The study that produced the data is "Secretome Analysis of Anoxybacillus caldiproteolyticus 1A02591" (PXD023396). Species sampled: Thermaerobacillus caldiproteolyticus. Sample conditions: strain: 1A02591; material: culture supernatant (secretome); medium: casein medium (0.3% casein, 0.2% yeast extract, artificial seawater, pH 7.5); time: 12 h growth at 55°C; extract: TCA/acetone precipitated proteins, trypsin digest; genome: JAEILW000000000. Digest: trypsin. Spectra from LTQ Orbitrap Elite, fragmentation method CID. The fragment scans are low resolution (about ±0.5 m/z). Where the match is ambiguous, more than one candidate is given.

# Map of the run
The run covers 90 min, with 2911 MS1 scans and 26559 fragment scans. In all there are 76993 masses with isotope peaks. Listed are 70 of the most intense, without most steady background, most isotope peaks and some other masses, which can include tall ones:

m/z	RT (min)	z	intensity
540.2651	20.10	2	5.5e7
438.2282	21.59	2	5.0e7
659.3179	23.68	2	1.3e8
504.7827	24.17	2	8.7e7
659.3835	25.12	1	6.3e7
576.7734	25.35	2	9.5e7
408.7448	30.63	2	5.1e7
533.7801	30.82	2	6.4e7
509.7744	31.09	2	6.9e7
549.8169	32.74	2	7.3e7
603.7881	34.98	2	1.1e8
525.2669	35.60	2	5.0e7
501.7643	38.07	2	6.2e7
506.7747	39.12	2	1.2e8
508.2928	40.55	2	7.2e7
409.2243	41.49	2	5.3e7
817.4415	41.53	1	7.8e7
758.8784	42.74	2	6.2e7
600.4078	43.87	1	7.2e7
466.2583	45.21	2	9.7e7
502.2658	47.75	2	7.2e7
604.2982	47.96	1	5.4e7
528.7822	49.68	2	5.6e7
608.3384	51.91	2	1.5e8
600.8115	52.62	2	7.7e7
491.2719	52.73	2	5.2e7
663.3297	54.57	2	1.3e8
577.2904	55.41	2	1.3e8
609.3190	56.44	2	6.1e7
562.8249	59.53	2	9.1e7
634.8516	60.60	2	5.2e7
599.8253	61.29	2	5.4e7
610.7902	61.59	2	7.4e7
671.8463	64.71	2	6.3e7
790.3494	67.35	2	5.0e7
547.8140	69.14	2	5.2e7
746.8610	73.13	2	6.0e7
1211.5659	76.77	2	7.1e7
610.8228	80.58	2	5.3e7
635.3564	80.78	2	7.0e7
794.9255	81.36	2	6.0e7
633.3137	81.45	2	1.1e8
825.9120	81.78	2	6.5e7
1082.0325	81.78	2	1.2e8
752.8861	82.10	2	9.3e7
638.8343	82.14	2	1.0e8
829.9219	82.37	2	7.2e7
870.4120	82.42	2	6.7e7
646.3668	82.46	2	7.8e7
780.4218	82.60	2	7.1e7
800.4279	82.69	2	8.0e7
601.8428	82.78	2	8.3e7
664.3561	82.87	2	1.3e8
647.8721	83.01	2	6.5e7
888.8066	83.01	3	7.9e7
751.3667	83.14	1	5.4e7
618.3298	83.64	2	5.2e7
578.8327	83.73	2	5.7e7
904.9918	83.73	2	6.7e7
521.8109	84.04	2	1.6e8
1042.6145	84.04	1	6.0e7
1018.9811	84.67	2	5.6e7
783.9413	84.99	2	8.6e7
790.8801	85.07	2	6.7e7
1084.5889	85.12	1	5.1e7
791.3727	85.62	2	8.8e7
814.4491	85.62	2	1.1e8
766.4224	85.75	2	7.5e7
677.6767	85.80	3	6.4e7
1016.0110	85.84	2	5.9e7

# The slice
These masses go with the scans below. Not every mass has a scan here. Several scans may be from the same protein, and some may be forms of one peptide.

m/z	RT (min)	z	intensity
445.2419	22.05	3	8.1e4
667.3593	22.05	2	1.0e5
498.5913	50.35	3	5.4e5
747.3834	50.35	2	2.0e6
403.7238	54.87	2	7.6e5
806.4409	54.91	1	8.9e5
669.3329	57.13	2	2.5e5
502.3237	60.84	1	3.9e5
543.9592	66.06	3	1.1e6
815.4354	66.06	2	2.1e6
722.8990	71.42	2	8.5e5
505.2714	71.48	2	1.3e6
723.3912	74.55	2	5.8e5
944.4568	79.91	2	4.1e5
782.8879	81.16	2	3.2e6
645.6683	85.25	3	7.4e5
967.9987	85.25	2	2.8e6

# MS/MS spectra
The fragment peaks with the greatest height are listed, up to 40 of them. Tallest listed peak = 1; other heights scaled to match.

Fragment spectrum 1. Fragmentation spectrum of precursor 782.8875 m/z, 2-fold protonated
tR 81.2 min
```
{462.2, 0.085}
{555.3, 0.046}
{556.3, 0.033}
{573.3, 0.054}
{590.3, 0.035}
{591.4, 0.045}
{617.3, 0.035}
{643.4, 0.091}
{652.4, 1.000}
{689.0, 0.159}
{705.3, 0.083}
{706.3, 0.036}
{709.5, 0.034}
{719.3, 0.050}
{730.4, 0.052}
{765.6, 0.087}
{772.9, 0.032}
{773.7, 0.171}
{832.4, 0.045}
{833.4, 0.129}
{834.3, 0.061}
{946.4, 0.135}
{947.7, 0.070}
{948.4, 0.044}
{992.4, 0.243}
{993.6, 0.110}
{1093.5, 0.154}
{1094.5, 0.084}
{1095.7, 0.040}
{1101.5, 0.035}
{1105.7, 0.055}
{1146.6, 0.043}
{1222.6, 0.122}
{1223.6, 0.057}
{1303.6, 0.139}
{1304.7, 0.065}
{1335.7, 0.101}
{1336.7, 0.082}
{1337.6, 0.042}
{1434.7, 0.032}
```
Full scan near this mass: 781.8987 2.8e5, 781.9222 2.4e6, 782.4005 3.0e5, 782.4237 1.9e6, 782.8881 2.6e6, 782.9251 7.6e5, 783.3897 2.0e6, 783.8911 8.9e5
Annotated peaks:
* 462.2 = y4
* 555.3 = b5-H2O
* 590.3 = y5
* 643.4 = y11-H2O 2+
* 652.4 = y11 2+
* 705.3 = a6
* 709.5 = y12 2+
* 719.3 = y6
* 773.7 = p-H2O 2+
* 832.4 = y7
* 992.4 = y8
* 993.6 = y8 isotope
* 1303.6 = y11
* 1304.7 = y11 isotope
Rank 1: FNPTIC[+57.0215]LEQSVEK
Estimated confidence: very strong
Source protein: Ferredoxin--NADP reductase (HNR31_002408, A0A7W0BZ34, Thermaerobacillus caldiproteolyticus)

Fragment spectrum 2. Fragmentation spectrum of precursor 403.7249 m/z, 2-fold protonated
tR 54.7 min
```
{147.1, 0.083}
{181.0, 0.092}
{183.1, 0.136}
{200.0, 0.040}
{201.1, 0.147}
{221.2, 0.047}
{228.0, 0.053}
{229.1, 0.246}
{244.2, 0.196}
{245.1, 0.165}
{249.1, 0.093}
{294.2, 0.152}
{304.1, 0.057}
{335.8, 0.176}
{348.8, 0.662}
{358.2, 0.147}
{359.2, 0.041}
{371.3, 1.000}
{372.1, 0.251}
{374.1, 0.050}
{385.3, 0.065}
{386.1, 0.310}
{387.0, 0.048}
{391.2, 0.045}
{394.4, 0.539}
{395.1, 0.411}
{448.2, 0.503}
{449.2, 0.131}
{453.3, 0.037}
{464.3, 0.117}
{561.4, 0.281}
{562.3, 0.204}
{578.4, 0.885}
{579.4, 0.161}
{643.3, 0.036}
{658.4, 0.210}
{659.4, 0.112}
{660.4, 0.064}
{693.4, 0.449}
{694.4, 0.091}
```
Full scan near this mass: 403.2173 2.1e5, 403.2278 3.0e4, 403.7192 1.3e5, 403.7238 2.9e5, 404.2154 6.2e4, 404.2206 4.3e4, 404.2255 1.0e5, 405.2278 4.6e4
Annotated peaks:
* 147.1 = y1
* 201.1 = a2
* 229.1 = b2
* 294.2 = y2
* 394.4 = p-H2O 2+
* 464.3 = y4
* 561.4 = y5-NH3
* 578.4 = y5
* 579.4 = y5 isotope
* 643.3 = b6-NH3
* 660.4 = b6
* 693.4 = y6
* 694.4 = y6 isotope
Rank 1: LDNGIFK
Estimated confidence: strong
Source protein: Ferredoxin--NADP reductase (HNR31_002408, A0A7W0BZ34, Thermaerobacillus caldiproteolyticus)

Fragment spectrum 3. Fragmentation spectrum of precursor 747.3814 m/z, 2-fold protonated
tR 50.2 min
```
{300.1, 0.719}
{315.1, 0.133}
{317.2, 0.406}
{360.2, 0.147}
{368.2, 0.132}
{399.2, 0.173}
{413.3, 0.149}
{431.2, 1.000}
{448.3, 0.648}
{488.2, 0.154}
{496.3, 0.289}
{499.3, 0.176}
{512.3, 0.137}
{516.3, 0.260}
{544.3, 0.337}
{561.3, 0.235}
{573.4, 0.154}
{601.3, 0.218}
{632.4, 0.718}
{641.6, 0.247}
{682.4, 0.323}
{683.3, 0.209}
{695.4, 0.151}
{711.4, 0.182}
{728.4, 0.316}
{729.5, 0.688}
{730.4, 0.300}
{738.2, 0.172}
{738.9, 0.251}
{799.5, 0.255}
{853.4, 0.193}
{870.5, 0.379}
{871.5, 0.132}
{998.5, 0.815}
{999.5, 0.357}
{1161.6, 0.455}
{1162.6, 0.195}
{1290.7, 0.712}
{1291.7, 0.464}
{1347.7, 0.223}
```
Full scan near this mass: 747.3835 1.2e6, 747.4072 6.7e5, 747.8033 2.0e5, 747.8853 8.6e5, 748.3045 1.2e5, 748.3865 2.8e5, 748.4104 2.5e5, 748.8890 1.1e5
Annotated peaks:
* 399.2 = b3
* 496.3 = y4
* 512.3 = b4
* 641.6 = b5
* 695.4 = y6
* 711.4 = b6-NH3
* 728.4 = b6
* 738.2 = p-H2O 2+
* 799.5 = b7
* 853.4 = y8
* 870.5 = b8
* 871.5 = b8 isotope
* 998.5 = b9
* 999.5 = b9 isotope
* 1161.6 = b10
* 1162.6 = b10 isotope
* 1290.7 = b11
* 1291.7 = b11 isotope
* 1347.7 = b12
Rank 1: RLELESAAQYEGK
Estimated confidence: very strong
Source protein: Ferredoxin--NADP reductase (HNR31_002408, A0A7W0BZ34, Thermaerobacillus caldiproteolyticus)

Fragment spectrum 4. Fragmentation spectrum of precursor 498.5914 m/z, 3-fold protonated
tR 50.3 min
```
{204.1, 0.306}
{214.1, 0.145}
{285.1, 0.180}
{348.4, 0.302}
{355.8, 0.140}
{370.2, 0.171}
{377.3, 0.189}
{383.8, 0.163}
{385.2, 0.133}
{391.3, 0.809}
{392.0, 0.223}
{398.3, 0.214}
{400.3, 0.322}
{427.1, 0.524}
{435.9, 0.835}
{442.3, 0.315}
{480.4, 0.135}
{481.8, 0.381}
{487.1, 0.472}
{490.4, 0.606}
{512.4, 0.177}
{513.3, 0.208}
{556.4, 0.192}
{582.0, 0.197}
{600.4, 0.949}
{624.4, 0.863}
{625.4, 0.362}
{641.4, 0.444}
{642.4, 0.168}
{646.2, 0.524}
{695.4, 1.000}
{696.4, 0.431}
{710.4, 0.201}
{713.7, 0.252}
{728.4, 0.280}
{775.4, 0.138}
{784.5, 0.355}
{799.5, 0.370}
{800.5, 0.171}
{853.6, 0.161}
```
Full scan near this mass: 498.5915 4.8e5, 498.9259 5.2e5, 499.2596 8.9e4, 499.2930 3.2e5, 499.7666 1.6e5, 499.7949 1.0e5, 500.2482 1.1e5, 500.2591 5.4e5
The same neutral mass as scan 3, in a different charge state and at about the same time. Recurring here: that scan's b4, b5, b6, b7 and y6.
Annotated peaks:
* 204.1 = y2
* 348.4 = y6 2+
* 355.8 = b6-H2O 2+
* 383.8 = y7 2+
* 400.3 = b7 2+
* 427.1 = y8 2+ or b8-H2O 2+
* 435.9 = b8 2+
* 512.4 = b4
* 624.4 = y5
* 625.4 = y5 isotope
* 641.4 = b5
* 642.4 = b5 isotope
* 646.2 = b11 2+
* 695.4 = y6
* 696.4 = y6 isotope
* 710.4 = b6-H2O
* 728.4 = b6
* 799.5 = b7
* 800.5 = b7 isotope
Rank 1: RLELESAAQYEGK
Estimated confidence: very strong
Source protein: Ferredoxin--NADP reductase (HNR31_002408, A0A7W0BZ34, Thermaerobacillus caldiproteolyticus)

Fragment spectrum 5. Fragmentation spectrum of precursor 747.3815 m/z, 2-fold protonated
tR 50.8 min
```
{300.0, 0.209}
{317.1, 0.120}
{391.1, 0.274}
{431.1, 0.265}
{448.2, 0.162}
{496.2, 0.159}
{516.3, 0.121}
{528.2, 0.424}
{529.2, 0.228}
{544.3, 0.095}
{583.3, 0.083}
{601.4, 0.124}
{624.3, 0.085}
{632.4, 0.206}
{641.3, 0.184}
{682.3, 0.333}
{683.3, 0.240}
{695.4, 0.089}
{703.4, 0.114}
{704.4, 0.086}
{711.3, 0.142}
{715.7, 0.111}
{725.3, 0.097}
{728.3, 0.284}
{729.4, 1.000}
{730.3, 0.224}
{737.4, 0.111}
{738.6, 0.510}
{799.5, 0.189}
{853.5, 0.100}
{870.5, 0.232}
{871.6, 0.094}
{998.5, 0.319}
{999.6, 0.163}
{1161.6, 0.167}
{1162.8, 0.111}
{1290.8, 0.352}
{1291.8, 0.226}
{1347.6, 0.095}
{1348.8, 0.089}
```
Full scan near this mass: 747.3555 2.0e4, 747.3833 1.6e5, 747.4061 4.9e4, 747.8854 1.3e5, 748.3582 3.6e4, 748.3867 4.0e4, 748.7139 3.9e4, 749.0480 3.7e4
Same precursor as scan 3. The peaks in common include that scan's b7, b8, b9, b10, b11, b12, y4 and y6.
Annotated peaks:
* 496.2 = y4
* 624.3 = y5 or b5-NH3
* 641.3 = b5
* 695.4 = y6
* 711.3 = b6-NH3
* 728.3 = b6
* 738.6 = p-H2O 2+
* 799.5 = b7
* 870.5 = b8
* 871.6 = b8 isotope
* 998.5 = b9
* 999.6 = b9 isotope
* 1161.6 = b10
* 1162.8 = b10 isotope
* 1290.8 = b11
* 1291.8 = b11 isotope
* 1347.6 = b12
* 1348.8 = b12 isotope
Rank 1: RLELESAAQYEGK
Estimated confidence: very strong
Source protein: Ferredoxin--NADP reductase (HNR31_002408, A0A7W0BZ34, Thermaerobacillus caldiproteolyticus)

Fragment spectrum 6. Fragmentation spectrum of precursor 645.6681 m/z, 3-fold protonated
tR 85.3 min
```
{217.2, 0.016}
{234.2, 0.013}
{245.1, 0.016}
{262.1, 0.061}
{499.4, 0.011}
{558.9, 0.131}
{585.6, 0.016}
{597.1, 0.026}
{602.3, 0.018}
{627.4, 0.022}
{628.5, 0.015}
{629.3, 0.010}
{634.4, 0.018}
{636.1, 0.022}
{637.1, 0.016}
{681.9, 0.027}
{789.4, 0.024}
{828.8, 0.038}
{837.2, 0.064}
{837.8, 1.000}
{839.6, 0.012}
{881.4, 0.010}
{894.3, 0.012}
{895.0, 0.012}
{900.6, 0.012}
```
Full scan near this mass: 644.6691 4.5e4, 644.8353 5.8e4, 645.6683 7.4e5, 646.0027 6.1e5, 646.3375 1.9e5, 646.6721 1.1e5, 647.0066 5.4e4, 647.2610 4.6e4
Annotated peaks:
* 262.1 = b2
* 558.9 = y14 3+
* 681.9 = y11 2+
* 789.4 = y13 2+
* 837.8 = y14 2+
Rank 1: FNPTIC[+57.0215]LEQSVEKLEK
Estimated confidence: strong
Source protein: Ferredoxin--NADP reductase (HNR31_002408, A0A7W0BZ34, Thermaerobacillus caldiproteolyticus)

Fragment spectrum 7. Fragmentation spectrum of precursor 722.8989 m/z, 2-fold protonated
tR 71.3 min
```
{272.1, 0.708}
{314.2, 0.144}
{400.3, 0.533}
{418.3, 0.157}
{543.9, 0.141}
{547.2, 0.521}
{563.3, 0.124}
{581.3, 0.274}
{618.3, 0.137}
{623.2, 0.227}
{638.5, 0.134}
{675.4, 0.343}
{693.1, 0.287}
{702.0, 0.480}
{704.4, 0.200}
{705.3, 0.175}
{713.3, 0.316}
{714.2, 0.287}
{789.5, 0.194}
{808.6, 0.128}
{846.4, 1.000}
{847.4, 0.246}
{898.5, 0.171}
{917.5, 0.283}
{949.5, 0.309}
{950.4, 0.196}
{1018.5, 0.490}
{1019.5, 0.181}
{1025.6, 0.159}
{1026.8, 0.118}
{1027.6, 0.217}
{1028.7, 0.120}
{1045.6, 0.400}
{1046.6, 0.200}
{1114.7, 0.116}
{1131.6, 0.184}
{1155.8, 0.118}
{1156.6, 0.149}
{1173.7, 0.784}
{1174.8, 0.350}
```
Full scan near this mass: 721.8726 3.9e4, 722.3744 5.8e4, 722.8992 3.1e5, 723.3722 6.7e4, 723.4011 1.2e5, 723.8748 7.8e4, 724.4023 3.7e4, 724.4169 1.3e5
Annotated peaks:
* 272.1 = y2
* 314.2 = b3
* 400.3 = y3
* 547.2 = y4
* 581.3 = b6-H2O
* 618.3 = y5
* 623.2 = y12 2+
* 675.4 = y6
* 789.5 = y7
* 846.4 = y8
* 847.4 = y8 isotope
* 898.5 = b10
* 917.5 = y9
* 1018.5 = y10
* 1019.5 = y10 isotope
* 1027.6 = b11-H2O
* 1028.7 = b11-H2O isotope
* 1045.6 = b11
* 1046.6 = b11 isotope
* 1131.6 = y11
* 1156.6 = b12-NH3
* 1173.7 = b12
* 1174.8 = b12 isotope
Rank 1: TVIITAGNGAFQPR
Estimated confidence: very strong
Source protein: Ferredoxin--NADP reductase (HNR31_002408, A0A7W0BZ34, Thermaerobacillus caldiproteolyticus)

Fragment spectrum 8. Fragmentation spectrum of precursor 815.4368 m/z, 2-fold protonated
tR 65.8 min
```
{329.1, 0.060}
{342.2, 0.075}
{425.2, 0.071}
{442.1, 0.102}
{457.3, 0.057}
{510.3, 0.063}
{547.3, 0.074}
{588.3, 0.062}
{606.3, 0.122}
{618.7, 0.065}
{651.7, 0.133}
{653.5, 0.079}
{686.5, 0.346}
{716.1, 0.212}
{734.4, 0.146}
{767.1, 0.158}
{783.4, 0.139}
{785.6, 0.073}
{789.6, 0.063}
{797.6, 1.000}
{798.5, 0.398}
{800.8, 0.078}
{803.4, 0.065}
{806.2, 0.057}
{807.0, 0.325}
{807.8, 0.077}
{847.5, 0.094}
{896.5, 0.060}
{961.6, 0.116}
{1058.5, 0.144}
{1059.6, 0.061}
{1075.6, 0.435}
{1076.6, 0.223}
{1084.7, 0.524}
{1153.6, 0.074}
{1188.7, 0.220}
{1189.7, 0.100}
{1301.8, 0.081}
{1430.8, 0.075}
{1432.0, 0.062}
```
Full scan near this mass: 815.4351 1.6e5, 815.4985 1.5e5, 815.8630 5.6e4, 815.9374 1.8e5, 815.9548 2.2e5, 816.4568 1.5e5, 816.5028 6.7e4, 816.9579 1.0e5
Annotated peaks:
* 329.1 = b3
* 425.2 = b4-NH3
* 442.1 = b4
* 588.3 = y5-H2O
* 606.3 = y5
* 651.7 = y11 2+
* 716.1 = y12 2+
* 734.4 = y6
* 783.4 = b7
* 847.5 = y7
* 896.5 = b8
* 961.6 = y8
* 1058.5 = y9-NH3
* 1059.6 = y9-NH3 isotope
* 1075.6 = y9
* 1076.6 = y9 isotope
* 1153.6 = b10
* 1188.7 = y10
* 1189.7 = y10 isotope
* 1301.8 = y11
* 1430.8 = y12
* 1432.0 = y12 isotope
Rank 1: AQELINNLKEQMAK
Estimated confidence: very strong
Source protein: Ferredoxin--NADP reductase (HNR31_002408, A0A7W0BZ34, Thermaerobacillus caldiproteolyticus)

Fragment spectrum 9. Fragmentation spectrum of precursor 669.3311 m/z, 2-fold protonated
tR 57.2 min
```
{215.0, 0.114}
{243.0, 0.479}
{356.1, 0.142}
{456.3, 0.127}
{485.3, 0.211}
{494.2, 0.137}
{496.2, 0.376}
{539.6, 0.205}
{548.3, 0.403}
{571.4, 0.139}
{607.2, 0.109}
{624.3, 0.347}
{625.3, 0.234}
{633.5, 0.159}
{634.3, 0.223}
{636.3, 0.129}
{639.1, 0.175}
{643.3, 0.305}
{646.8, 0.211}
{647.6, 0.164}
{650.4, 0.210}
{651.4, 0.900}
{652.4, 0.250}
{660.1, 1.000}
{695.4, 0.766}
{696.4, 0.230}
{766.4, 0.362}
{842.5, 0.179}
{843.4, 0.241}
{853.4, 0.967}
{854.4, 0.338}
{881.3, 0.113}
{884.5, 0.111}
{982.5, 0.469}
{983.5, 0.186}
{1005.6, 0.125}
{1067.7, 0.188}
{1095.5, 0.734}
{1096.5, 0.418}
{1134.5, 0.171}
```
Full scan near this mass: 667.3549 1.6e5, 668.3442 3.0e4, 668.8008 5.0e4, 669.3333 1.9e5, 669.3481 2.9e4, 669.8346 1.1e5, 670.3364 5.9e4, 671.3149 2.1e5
Relative to scan 3, the neutral mass is about 156.10 Da lighter. Recurring here: that scan's y4, y6 and y8. Moved by the same mass: scan 3's b3 to 243.0 (b2 here), b4 to 356.1 (b3 here), b5 to 485.3 (b4 here), b7 to 643.3 (b6 here), b9 to 842.5 (b8 here).
Annotated peaks:
* 215.0 = a2
* 243.0 = b2
* 356.1 = b3
* 485.3 = b4
* 496.2 = y4
* 548.3 = y10 2+
* 607.2 = y5-NH3
* 624.3 = y5
* 643.3 = b6
* 660.1 = p-H2O 2+
* 695.4 = y6
* 766.4 = y7
* 842.5 = b8
* 853.4 = y8
* 854.4 = y8 isotope
* 982.5 = y9
* 983.5 = y9 isotope
* 1005.6 = b9
* 1095.5 = y10
* 1096.5 = y10 isotope
* 1134.5 = b10
Rank 1: LELESAAQYEGK
Estimated confidence: very strong
Source protein: Ferredoxin--NADP reductase (HNR31_002408, A0A7W0BZ34, Thermaerobacillus caldiproteolyticus)

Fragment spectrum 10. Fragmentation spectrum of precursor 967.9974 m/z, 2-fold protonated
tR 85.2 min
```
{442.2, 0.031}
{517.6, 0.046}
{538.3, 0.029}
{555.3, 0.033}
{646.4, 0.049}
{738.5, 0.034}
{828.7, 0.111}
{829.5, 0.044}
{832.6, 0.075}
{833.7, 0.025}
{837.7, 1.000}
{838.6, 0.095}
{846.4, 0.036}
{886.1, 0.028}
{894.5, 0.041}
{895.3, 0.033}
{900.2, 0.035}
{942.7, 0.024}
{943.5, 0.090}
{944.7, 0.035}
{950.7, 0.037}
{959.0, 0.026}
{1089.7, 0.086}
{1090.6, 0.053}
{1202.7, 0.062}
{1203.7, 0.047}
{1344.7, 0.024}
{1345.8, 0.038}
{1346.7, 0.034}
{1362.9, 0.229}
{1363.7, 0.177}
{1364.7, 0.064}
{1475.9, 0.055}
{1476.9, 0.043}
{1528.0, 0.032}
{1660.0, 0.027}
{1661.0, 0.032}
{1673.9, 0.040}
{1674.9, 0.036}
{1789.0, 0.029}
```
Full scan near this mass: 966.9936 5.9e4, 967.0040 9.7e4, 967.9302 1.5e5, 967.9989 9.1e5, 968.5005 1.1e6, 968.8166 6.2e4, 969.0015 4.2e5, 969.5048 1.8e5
Compared with scan 1, the neutral mass is about 370.22 Da heavier. Shifted by that mass: that scan's y4 to 832.6 (y7 here), y6 to 1089.7 (y9 here), y7 to 1202.7 (y10 here), y8 to 1362.9 (y11 here), y11 to 1673.9 (y14 here).
Annotated peaks:
* 442.2 = b4-H2O
* 517.6 = y4
* 555.3 = b5-H2O
* 646.4 = y5
* 738.5 = y12 2+
* 828.7 = b7-H2O or y14-H2O 2+
* 832.6 = y7
* 833.7 = y7 isotope
* 837.7 = y14 2+
* 846.4 = b7
* 894.5 = y15 2+
* 942.7 = y8-H2O
* 943.5 = y8-NH3
* 944.7 = y8-NH3 isotope
* 959.0 = p-H2O 2+
* 1089.7 = y9
* 1090.6 = y9 isotope
* 1202.7 = y10
* 1203.7 = y10 isotope
* 1344.7 = y11-H2O
* 1345.8 = y11-NH3
* 1346.7 = y11-NH3 isotope
* 1362.9 = y11
* 1363.7 = y11 isotope
* 1475.9 = y12
* 1476.9 = y12 isotope
* 1660.0 = b14
* 1661.0 = b14 isotope
* 1673.9 = y14
* 1674.9 = y14 isotope
* 1789.0 = b15
Rank 1: FNPTIC[+57.0215]LEQSVEKLEK
Estimated confidence: very strong
Source protein: Ferredoxin--NADP reductase (HNR31_002408, A0A7W0BZ34, Thermaerobacillus caldiproteolyticus)

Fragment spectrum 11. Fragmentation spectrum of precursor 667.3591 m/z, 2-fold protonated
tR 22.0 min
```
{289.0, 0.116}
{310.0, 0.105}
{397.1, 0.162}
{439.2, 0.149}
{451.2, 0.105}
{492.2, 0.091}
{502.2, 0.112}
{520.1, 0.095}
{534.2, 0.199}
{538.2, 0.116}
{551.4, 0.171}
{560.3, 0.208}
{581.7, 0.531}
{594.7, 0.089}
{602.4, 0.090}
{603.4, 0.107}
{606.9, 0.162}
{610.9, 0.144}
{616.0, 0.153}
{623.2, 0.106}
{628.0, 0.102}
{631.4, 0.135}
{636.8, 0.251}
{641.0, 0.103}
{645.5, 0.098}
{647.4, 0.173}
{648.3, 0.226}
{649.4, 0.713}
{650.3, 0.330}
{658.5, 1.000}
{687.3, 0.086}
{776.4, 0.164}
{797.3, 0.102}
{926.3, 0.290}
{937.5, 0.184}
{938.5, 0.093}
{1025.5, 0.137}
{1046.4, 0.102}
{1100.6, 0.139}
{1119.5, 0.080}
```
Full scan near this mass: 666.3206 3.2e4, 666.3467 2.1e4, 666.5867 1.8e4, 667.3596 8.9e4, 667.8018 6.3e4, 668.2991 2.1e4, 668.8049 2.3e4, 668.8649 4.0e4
Annotated peaks:
* 397.1 = y3
* 534.2 = y4
* 560.3 = y9 2+
* 610.9 = y10 2+
* 647.4 = y5
* 658.5 = p-H2O 2+
* 687.3 = b6
* 776.4 = y6
* 937.5 = b8
* 938.5 = b8 isotope
* 1100.6 = b9
* 1119.5 = y9
Rank 1: LTTNKEIHYSK
Estimated confidence: very strong
Source protein: Ferredoxin--NADP reductase (HNR31_002408, A0A7W0BZ34, Thermaerobacillus caldiproteolyticus)

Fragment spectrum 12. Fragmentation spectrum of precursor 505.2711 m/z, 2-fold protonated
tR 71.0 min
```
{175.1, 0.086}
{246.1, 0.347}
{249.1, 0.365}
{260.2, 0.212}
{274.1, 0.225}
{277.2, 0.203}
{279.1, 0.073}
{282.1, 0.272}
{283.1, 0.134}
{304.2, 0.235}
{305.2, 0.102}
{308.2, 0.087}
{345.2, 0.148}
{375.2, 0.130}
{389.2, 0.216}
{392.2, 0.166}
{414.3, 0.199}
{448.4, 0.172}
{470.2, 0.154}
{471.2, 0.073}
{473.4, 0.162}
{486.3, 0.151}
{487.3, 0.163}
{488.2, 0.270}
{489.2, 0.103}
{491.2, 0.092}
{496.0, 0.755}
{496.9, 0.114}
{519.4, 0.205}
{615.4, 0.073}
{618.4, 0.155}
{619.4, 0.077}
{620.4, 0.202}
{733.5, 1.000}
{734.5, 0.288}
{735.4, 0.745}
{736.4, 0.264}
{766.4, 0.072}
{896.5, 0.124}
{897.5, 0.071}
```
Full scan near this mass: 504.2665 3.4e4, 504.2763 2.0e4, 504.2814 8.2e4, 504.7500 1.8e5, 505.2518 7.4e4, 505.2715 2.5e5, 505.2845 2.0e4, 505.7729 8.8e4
Annotated peaks:
* 249.1 = a2
* 260.2 = y5 2+ or b2-NH3
* 277.2 = b2
* 392.2 = b3
* 448.4 = y4
* 473.4 = b4-H2O
* 491.2 = b4
* 496.0 = p-H2O 2+
* 519.4 = y5
* 618.4 = y6
* 733.5 = y7
* 734.5 = y7 isotope
* 766.4 = b7
* 896.5 = y8
* 897.5 = y8 isotope
Rank 1: IYDVAGFPK
Estimated confidence: very strong
Source protein: Ferredoxin--NADP reductase (HNR31_002408, A0A7W0BZ34, Thermaerobacillus caldiproteolyticus)

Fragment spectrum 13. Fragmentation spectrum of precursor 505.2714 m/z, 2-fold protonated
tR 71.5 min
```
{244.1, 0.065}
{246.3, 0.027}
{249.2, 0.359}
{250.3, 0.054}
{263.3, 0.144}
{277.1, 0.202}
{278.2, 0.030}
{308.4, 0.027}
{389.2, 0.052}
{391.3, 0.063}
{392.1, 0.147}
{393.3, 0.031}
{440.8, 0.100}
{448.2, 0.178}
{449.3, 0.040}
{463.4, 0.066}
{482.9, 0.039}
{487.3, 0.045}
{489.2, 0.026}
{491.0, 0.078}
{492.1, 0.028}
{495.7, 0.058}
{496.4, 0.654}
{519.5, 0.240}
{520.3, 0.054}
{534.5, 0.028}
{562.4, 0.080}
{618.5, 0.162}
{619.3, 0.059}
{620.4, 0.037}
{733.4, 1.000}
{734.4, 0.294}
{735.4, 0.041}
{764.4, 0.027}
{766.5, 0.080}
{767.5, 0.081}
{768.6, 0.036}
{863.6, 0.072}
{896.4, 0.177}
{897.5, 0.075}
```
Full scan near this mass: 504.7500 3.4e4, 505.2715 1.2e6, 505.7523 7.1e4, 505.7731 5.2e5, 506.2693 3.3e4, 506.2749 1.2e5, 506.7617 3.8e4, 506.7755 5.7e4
The same precursor as scan 12. Recurring here: that scan's b2, b3, b7, y4, y5, y6, y7 and y8.
Annotated peaks:
* 244.1 = y2
* 249.2 = a2
* 277.1 = b2
* 391.3 = y3
* 392.1 = b3
* 393.3 = b3 isotope
* 448.2 = y4
* 449.3 = y4 isotope
* 496.4 = p-H2O 2+
* 519.5 = y5
* 520.3 = y5 isotope
* 562.4 = b5
* 618.5 = y6
* 733.4 = y7
* 734.4 = y7 isotope
* 766.5 = b7
* 863.6 = b8
* 896.4 = y8
* 897.5 = y8 isotope
Rank 1: IYDVAGFPK
Estimated confidence: very strong
Source protein: Ferredoxin--NADP reductase (HNR31_002408, A0A7W0BZ34, Thermaerobacillus caldiproteolyticus)

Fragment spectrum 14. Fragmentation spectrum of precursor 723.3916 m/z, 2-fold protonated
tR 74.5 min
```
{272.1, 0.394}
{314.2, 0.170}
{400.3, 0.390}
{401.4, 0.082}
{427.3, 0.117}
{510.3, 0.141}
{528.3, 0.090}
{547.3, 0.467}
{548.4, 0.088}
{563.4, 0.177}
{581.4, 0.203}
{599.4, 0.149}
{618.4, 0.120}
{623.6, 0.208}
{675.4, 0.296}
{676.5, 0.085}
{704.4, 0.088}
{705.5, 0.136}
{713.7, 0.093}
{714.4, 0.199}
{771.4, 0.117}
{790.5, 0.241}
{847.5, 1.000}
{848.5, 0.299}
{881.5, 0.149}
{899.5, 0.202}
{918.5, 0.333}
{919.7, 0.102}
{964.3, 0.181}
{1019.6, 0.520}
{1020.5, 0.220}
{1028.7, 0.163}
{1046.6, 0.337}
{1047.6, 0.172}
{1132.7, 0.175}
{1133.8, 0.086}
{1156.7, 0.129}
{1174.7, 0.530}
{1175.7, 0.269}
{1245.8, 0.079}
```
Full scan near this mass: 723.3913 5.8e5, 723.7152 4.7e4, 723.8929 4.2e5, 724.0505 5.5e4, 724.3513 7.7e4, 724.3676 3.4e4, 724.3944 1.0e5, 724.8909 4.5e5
Relative to scan 7, the neutral mass is about 0.99 Da heavier. Shared peaks include scan 7's b3, y2, y3, y4, y5, y6 and y12 2+.
Annotated peaks:
* 272.1 = y2
* 314.2 = b3
* 400.3 = y3
* 401.4 = y3 isotope
* 427.3 = b4
* 510.3 = b5-H2O
* 528.3 = b5
* 547.3 = y4
* 548.4 = y4 isotope
* 581.4 = b6-H2O
* 599.4 = b6
* 618.4 = y5
* 623.6 = y12 2+
* 675.4 = y6
* 676.5 = y6 isotope
* 714.4 = p-H2O 2+
* 771.4 = b8
* 790.5 = y7
* 847.5 = y8
* 848.5 = y8 isotope
* 881.5 = b10-H2O
* 899.5 = b10
* 918.5 = y9
* 1019.6 = y10
* 1020.5 = y10 isotope
* 1028.7 = b11-H2O
* 1046.6 = b11
* 1047.6 = b11 isotope
* 1132.7 = y11
* 1133.8 = y11 isotope
* 1156.7 = b12-H2O
* 1174.7 = b12
* 1175.7 = b12 isotope
* 1245.8 = y12
Rank 1: TVIITAGN[+0.9840]GAFQPR
Estimated confidence: very strong
Source protein: Ferredoxin--NADP reductase (HNR31_002408, A0A7W0BZ34, Thermaerobacillus caldiproteolyticus)

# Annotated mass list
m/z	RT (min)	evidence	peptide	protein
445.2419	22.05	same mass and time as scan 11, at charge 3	LTTNKEIHYSK	Ferredoxin--NADP reductase (A0A7W0BZ34)
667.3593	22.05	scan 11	LTTNKEIHYSK	Ferredoxin--NADP reductase (A0A7W0BZ34)
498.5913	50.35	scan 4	RLELESAAQYEGK	Ferredoxin--NADP reductase (A0A7W0BZ34)
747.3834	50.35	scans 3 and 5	RLELESAAQYEGK	Ferredoxin--NADP reductase (A0A7W0BZ34)
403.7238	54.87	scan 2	LDNGIFK	Ferredoxin--NADP reductase (A0A7W0BZ34)
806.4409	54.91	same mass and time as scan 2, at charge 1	LDNGIFK	Ferredoxin--NADP reductase (A0A7W0BZ34)
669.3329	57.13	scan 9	LELESAAQYEGK	Ferredoxin--NADP reductase (A0A7W0BZ34)
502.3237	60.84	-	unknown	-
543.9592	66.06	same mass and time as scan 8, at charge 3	AQELINNLKEQMAK	Ferredoxin--NADP reductase (A0A7W0BZ34)
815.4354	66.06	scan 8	AQELINNLKEQMAK	Ferredoxin--NADP reductase (A0A7W0BZ34)
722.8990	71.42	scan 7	TVIITAGNGAFQPR	Ferredoxin--NADP reductase (A0A7W0BZ34)
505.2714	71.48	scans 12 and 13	IYDVAGFPK	Ferredoxin--NADP reductase (A0A7W0BZ34)
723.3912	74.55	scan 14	TVIITAGN[+0.9840]GAFQPR	Ferredoxin--NADP reductase (A0A7W0BZ34)
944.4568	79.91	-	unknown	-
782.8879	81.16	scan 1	FNPTIC[+57.0215]LEQSVEK	Ferredoxin--NADP reductase (A0A7W0BZ34)
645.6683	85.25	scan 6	FNPTIC[+57.0215]LEQSVEKLEK	Ferredoxin--NADP reductase (A0A7W0BZ34)
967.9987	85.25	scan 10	FNPTIC[+57.0215]LEQSVEKLEK	Ferredoxin--NADP reductase (A0A7W0BZ34)

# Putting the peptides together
- Scans 1, 2, 3, 4, 5, 6, 7, 8, 9, 10, 11, 12, 13 and 14: 9 peptides of Ferredoxin--NADP reductase (HNR31_002408, A0A7W0BZ34, Thermaerobacillus caldiproteolyticus). These scans cover residues 55-63 and 66-140 of its 330 residues.